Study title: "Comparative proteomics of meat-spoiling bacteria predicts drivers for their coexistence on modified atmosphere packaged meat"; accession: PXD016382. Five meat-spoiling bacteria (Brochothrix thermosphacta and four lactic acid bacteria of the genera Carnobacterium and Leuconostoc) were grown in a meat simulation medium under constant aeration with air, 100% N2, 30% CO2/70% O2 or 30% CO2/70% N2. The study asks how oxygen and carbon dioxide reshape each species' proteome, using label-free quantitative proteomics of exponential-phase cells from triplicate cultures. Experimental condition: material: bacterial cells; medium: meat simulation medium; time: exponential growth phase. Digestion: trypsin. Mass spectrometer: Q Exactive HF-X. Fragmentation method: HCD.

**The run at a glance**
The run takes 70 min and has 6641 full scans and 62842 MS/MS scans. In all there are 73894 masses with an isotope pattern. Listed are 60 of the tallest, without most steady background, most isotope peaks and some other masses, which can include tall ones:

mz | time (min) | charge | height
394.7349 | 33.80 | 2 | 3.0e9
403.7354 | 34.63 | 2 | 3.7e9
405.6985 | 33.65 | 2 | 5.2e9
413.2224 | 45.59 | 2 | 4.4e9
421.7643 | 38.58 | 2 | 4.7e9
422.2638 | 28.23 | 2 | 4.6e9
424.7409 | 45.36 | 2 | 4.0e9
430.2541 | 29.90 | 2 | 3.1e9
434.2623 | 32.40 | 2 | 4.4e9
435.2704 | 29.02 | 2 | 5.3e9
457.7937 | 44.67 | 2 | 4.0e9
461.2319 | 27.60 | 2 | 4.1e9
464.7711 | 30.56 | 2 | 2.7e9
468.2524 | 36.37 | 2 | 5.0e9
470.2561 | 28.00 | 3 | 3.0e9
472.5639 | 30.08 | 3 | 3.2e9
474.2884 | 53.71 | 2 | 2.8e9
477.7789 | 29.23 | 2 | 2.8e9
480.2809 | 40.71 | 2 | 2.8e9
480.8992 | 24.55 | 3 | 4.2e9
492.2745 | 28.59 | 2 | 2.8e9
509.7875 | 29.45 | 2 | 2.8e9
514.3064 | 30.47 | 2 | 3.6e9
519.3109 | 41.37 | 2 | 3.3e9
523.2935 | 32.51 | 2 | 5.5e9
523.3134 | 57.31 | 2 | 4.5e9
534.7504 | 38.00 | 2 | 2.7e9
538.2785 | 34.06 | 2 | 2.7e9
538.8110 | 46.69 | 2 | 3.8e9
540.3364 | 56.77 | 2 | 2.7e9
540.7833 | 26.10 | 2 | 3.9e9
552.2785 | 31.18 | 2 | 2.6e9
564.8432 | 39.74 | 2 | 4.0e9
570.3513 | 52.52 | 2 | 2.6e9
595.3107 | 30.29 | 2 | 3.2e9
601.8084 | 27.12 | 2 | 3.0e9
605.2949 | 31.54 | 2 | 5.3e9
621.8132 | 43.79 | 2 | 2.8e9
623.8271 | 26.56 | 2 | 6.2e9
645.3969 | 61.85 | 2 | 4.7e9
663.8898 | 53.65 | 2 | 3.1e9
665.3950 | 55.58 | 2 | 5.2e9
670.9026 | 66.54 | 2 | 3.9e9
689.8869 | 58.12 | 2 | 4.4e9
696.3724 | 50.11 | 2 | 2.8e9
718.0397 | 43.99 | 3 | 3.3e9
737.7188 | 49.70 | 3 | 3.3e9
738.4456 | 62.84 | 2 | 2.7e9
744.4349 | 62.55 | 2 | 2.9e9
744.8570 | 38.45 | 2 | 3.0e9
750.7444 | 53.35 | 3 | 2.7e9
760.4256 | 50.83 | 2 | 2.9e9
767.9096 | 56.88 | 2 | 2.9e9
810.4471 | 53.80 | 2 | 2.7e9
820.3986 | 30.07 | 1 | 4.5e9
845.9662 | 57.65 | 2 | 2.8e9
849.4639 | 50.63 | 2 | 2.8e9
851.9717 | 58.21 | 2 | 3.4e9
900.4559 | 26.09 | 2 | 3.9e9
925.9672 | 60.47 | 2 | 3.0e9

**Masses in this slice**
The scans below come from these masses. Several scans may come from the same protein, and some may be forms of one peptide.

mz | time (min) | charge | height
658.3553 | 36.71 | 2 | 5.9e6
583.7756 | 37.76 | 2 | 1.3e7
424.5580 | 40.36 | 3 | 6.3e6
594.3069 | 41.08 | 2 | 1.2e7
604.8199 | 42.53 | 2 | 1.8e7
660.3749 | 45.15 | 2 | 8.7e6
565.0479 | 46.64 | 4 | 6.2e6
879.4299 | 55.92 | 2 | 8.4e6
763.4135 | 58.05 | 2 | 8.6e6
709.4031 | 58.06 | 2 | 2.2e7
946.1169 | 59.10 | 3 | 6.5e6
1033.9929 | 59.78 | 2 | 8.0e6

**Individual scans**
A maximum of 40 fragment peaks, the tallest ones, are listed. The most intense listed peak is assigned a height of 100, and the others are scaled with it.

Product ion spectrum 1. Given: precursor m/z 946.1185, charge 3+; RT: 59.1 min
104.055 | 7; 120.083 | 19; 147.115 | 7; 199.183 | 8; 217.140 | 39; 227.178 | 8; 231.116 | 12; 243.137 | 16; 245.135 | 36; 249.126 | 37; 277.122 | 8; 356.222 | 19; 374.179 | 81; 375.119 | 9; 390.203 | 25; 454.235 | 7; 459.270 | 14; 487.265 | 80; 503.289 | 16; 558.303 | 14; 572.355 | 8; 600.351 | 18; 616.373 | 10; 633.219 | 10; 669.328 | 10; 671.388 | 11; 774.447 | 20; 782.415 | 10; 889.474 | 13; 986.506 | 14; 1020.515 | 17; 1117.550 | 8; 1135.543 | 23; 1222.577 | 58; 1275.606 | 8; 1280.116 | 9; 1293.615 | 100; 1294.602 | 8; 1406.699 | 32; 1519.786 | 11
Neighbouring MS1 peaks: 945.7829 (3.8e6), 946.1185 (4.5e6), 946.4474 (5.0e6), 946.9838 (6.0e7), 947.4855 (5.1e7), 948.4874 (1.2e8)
Peak assignments: 147.115 = y1 | 454.235 = y4 | 669.328 = y6 | 782.415 = y7 | 986.506 = y9 | 1117.550 = y10 | 1280.116 = y24 2+ | 277.122 = b2 | 633.219 = b6-H2O | 249.126 = a2 | 104.055 = imm M | 120.083 = imm F
Peptide call: EFSGDDILVAHNASFDMGFLNTSYGK picked at isotope +1
Assignment confidence: high
Other contenders: n/a
Source protein: DNA polymerase III PolC-type (polC, A0AAW9JNV0)

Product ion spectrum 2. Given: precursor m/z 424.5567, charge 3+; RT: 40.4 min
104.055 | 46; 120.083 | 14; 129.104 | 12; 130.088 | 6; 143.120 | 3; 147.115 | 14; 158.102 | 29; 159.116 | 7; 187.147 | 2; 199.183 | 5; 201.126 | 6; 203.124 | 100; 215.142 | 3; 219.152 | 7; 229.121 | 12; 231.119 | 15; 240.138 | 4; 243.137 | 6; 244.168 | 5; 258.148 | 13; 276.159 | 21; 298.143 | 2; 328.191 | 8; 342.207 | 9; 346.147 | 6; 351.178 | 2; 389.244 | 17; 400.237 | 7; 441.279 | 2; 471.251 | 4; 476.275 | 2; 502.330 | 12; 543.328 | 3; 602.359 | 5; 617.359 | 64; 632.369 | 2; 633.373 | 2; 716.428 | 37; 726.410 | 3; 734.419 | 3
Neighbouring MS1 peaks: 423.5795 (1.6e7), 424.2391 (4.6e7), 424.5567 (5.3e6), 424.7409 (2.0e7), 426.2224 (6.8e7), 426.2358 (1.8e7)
Peak assignments: 147.115 = y1 | 159.116 = y3 2+ | 243.137 = b2 | 130.088 = y1-NH3 | 215.142 = a2
Peptide call: LEHYWPEAVK
Assignment confidence: low
Other contenders: n/a
Source protein: DNA polymerase III PolC-type (polC, A0AAW9JNV0), if the peptide is right

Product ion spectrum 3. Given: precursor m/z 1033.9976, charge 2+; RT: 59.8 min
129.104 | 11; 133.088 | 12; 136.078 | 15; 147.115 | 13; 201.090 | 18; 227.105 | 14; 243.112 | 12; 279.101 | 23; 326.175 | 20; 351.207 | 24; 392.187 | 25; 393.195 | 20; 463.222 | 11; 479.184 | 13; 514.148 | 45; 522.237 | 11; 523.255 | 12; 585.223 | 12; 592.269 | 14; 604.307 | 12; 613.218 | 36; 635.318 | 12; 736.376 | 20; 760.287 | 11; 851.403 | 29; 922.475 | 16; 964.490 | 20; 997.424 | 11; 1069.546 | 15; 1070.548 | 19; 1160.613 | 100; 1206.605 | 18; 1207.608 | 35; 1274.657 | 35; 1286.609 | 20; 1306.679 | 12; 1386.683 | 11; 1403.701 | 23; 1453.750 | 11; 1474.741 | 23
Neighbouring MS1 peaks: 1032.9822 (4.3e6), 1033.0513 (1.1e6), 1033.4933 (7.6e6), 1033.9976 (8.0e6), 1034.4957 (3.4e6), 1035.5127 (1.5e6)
Peak assignments: 393.195 = y3 | 522.237 = y4 | 736.376 = y6 | 851.403 = y7 | 964.490 = y8 | 1160.613 = y10 | 1274.657 = y11 | 1403.701 = y12 | 1474.741 = y13 | 279.101 = b2 | 392.187 = b3 | 463.222 = b4 | 592.269 = b5 | 1386.683 = y12-NH3 | 201.090 = int AE | 136.078 = imm Y
Peptide call: YDIAEAENPVIDTLEMSR picked at isotope +1
Assignment confidence: high
Other contenders: n/a
Source protein: DNA polymerase III PolC-type (polC, A0AAW9JNV0)

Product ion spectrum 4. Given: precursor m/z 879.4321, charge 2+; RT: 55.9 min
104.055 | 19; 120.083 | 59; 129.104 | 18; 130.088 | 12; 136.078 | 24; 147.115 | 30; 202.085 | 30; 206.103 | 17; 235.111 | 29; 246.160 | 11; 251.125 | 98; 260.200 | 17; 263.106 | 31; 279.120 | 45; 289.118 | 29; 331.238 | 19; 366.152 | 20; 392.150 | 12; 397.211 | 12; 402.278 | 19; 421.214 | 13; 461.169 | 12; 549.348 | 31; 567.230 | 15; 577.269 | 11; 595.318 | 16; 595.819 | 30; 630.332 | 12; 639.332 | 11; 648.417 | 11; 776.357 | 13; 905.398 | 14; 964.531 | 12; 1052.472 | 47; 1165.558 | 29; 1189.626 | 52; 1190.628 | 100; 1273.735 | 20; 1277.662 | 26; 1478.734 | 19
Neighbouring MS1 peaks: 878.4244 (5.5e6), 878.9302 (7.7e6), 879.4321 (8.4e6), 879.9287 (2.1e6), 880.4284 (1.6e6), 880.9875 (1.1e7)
Peak assignments: 147.115 = y1 | 260.200 = y2 | 331.238 = y3 | 402.278 = y4 | 549.348 = y5 | 648.417 = y6 | 1189.626 = y11 | 595.318 = y11 2+ | 279.120 = b2 | 366.152 = b3 | 567.230 = b5 | 129.104 = y1-H2O | 130.088 = y1-NH3 | 251.125 = a2 | 202.085 = int SN | 235.111 = int FS | 289.118 = int SNS | 104.055 = imm M | 120.083 = imm F | 595.819 = y11 2+ M+1 | 1190.628 = y11 M+1
Peptide call: MFSNSPEDEAVFAALK picked at isotope +2
Assignment confidence: very high
Other contenders: n/a
Source protein: DNA polymerase III PolC-type (polC, A0AAW9JNV0)

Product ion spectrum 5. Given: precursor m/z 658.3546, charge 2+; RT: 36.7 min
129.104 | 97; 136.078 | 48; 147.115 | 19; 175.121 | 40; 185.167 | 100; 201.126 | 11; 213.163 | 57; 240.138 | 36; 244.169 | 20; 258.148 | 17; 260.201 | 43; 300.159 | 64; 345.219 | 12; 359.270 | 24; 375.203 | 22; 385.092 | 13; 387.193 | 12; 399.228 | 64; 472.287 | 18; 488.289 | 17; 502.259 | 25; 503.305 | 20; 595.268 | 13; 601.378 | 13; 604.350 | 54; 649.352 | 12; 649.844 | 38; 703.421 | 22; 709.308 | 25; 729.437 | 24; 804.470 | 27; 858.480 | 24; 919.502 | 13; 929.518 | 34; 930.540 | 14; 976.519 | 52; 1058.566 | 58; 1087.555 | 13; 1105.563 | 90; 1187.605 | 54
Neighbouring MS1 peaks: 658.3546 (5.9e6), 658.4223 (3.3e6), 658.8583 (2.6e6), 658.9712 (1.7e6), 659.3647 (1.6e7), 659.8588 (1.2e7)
Peak assignments: 175.121 = y1 | 375.203 = y3 | 488.289 = y4 | 601.378 = y5 | 729.437 = y6 | 858.480 = y7 | 929.518 = y8 | 1058.566 = y9 | 1187.605 = y10 | 258.148 = b2 | 387.193 = b3 | 240.138 = b2-H2O | 649.352 = prec-H2O 2+ | 649.844 = prec-NH3 2+
Peptide call: KEEAEQLLAER
Assignment confidence: very high
Other contenders: n/a
Source protein: DNA polymerase III PolC-type (polC, A0AAW9JNV0)

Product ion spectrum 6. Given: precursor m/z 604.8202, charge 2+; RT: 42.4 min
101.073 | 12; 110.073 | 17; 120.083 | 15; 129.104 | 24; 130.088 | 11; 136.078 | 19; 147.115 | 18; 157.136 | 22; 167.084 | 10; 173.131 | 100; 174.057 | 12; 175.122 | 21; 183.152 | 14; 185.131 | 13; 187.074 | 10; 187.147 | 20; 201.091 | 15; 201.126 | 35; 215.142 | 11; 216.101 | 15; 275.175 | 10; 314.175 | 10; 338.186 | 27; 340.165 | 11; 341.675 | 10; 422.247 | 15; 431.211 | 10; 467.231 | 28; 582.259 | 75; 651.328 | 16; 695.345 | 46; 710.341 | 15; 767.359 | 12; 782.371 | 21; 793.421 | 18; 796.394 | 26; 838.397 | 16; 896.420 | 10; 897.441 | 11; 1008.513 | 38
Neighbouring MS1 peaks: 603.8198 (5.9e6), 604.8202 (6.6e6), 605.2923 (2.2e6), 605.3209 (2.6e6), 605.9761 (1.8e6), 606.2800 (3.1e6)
Peak assignments: 147.115 = y1 | 275.175 = y2 | 422.247 = y3 | 793.421 = y6 | 1008.513 = y8 | 201.126 = b2 | 129.104 = y1-H2O | 130.088 = y1-NH3 | 173.131 = a2 | 101.073 = imm Q | 120.083 = imm F
Peptide call: SLSQEELFQK
Assignment confidence: very high
Other contenders: n/a
Source protein: DNA polymerase III PolC-type (polC, A0AAW9JNV0)

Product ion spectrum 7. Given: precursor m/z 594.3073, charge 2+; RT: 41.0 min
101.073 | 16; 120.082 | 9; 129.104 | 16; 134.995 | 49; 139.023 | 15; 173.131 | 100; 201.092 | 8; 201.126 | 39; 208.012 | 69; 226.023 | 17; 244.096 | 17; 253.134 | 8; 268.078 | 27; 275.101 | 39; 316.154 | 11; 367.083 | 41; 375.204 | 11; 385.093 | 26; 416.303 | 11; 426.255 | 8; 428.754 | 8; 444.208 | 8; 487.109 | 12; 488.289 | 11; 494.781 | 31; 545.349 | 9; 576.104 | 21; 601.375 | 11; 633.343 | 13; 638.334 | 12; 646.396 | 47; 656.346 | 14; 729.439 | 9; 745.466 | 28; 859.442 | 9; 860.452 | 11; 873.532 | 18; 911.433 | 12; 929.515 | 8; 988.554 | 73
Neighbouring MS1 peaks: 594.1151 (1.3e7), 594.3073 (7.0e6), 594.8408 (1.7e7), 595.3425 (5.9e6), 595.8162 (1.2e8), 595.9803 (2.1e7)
Against scan 5, the neutral mass is about 128.09 Da lighter. The peaks in common include scan 5's y3, y4, y5, y6 and y8.
Peak assignments: 375.204 = y3 | 488.289 = y4 | 601.375 = y5 | 729.439 = y6 | 929.515 = y8 | 101.073 = imm Q
Peptide call: EEAEQLLAER
Assignment confidence: high
Other contenders: n/a
Source protein: DNA polymerase III PolC-type (polC, A0AAW9JNV0)

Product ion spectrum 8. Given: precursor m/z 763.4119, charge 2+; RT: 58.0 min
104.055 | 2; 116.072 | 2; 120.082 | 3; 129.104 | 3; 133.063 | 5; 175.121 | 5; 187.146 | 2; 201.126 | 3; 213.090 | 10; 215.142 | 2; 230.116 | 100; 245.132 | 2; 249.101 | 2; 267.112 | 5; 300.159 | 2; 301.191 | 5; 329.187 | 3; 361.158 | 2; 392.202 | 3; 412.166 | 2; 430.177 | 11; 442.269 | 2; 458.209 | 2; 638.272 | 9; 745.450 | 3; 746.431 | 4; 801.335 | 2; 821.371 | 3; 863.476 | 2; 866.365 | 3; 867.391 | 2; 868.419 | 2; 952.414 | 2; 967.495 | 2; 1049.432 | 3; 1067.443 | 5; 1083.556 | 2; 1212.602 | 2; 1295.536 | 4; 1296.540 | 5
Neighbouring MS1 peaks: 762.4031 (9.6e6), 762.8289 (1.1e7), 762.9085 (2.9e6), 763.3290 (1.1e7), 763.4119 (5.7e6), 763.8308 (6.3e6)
Peak assignments: 175.121 = y1 | 863.476 = y7 | 1083.556 = y9 | 1212.602 = y10 | 201.126 = b2 | 120.082 = imm F
Peptide call: VTIEGYVFDVEVR
Assignment confidence: moderate
Other contenders: n/a
Source protein: DNA polymerase III PolC-type (polC, A0AAW9JNV0), if the peptide is right

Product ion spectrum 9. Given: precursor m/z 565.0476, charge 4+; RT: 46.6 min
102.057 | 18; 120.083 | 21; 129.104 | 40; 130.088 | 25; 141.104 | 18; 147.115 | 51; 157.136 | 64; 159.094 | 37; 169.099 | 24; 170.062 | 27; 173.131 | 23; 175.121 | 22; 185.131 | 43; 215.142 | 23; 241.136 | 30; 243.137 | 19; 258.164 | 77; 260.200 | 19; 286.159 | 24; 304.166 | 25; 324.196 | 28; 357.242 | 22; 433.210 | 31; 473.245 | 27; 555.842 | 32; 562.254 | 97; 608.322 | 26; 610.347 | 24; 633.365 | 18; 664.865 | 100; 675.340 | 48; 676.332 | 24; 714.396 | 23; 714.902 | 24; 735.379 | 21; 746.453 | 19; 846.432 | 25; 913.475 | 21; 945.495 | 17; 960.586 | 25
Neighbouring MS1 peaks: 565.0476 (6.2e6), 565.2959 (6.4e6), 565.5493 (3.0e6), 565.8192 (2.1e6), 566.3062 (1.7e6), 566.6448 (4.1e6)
Peak assignments: 175.121 = y1 | 304.166 = y2 | 433.210 = y3 | 562.254 = y4 | 675.340 = y5 | 185.131 = b2 | 913.475 = b8 | 735.379 = b13 2+ | 157.136 = a2 | 102.057 = imm E
Peptide call: AINDKEEIKPMAEIIEEER
Assignment confidence: high
Other contenders: n/a
Source protein: DNA polymerase III PolC-type (polC, A0AAW9JNV0)

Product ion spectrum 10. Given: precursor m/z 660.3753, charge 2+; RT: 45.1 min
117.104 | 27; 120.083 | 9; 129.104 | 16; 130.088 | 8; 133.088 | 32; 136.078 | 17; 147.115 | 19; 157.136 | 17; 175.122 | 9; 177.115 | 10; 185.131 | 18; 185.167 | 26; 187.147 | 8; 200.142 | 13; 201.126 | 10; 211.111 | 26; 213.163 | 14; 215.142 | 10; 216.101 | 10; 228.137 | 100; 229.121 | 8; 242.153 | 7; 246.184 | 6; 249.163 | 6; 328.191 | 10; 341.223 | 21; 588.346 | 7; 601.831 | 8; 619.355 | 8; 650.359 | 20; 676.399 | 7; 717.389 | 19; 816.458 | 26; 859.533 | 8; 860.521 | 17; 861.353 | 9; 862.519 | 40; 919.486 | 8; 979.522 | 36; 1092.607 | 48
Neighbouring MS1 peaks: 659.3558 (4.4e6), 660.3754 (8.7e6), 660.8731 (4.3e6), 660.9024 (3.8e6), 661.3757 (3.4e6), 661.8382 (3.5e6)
Peak assignments: 147.115 = y1 | 246.184 = y2 | 588.346 = y5 | 717.389 = y6 | 816.458 = y7 | 979.522 = y8 | 1092.607 = y9 | 228.137 = b2 | 341.223 = b3 | 129.104 = y1-H2O | 130.088 = y1-NH3 | 601.831 = y10-H2O 2+ | 211.111 = b2-NH3 | 200.142 = a2 | 201.126 = int VE-CO | 229.121 = int VE | 242.153 = int QL | 328.191 = int EVV | 136.078 = imm Y
Peptide call: VQLYVENEVVK
Assignment confidence: very high
Other contenders: n/a
Source protein: DNA polymerase III PolC-type (polC, A0AAW9JNV0)

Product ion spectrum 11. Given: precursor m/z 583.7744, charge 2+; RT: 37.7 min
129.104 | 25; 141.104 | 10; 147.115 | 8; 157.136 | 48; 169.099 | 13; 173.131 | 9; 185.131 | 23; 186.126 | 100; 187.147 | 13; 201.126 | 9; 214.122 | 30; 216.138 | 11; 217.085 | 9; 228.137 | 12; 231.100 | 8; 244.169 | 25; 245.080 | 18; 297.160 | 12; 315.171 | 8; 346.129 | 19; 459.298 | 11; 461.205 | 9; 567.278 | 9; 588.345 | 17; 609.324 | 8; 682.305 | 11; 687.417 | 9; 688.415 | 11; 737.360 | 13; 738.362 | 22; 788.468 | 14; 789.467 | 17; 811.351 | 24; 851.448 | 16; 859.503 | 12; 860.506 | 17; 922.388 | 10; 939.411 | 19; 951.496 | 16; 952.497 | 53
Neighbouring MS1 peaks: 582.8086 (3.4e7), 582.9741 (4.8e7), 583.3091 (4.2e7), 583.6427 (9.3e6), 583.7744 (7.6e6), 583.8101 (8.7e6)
Peak assignments: 567.278 = y4 | 682.305 = y5 | 811.351 = y6 | 939.411 = y7 | 228.137 = b3 | 922.388 = y7-NH3 | 461.205 = y7-H2O 2+
Peptide call: GAVQEDNFMR
Assignment confidence: high
Other contenders: n/a
Source protein: DNA polymerase III PolC-type (polC, A0AAW9JNV0)
Probably co-isolated: LADETEDLATVESKPK/3 at m/z 582.64, with 147.115 = y1 | 185.131 = b2 | 244.169 = y2 | 459.298 = y4 | 588.345 = y5 | 687.417 = y6 | 859.503 = y8

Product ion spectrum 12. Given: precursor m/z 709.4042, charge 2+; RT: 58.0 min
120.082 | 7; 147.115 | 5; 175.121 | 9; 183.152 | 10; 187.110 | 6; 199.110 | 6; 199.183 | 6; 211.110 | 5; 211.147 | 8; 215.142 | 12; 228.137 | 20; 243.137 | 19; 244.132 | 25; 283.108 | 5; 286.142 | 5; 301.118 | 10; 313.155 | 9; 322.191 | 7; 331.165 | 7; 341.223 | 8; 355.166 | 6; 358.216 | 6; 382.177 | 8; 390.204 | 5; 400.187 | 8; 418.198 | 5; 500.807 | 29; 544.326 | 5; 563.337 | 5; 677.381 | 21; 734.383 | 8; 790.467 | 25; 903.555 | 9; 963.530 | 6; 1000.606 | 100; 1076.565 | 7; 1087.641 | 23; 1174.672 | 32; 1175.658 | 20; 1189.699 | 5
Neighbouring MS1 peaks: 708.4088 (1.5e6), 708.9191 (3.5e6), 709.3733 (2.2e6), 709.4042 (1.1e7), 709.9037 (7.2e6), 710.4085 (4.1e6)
Peak assignments: 175.121 = y1 | 322.191 = y2 | 563.337 = y4 | 677.381 = y5 | 790.467 = y6 | 903.555 = y7 | 1000.606 = y8 | 500.807 = y8 2+ | 1087.641 = y9 | 544.326 = y9 2+ | 1174.672 = y10 | 244.132 = b3 | 331.165 = b4 | 418.198 = b5 | 313.155 = b4-H2O | 400.187 = b5-H2O | 390.204 = a5 | 183.152 = int PI-CO | 187.110 = int VS | 211.147 = int PI | 228.137 = int IN | 341.223 = int IIN | 120.082 = imm F
Peptide call: SGVSSPIINQLFR
Assignment confidence: very high
Other contenders: n/a
Source protein: DNA polymerase III PolC-type (polC, A0AAW9JNV0)

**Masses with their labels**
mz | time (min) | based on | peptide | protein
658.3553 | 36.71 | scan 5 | KEEAEQLLAER | polC
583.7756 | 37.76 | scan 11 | GAVQEDNFMR | polC
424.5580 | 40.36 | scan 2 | LEHYWPEAVK (only a guess) | polC, if the peptide is right
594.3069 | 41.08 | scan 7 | EEAEQLLAER | polC
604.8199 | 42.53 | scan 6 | SLSQEELFQK | polC
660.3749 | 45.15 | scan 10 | VQLYVENEVVK | polC
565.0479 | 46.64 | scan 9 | AINDKEEIKPMAEIIEEER | polC
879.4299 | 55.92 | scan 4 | MFSNSPEDEAVFAALK picked at isotope +2 | polC
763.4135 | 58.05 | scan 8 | VTIEGYVFDVEVR (uncertain) | polC, if the peptide is right
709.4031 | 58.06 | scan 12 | SGVSSPIINQLFR | polC
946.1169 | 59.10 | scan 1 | EFSGDDILVAHNASFDMGFLNTSYGK picked at isotope +1 | polC
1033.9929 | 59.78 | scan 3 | YDIAEAENPVIDTLEMSR picked at isotope +1 | polC

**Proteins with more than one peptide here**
- Scans 1, 3, 4, 5, 6, 7, 9, 10, 11 and 12: 10 peptides of DNA polymerase III PolC-type (polC, A0AAW9JNV0). These scans cover residues 2-11, 104-116, 127-137, 182-192, 226-244, 282-297, 306-315 and 503-546 of its 1449 residues. Scans 2 and 8 may belong here too.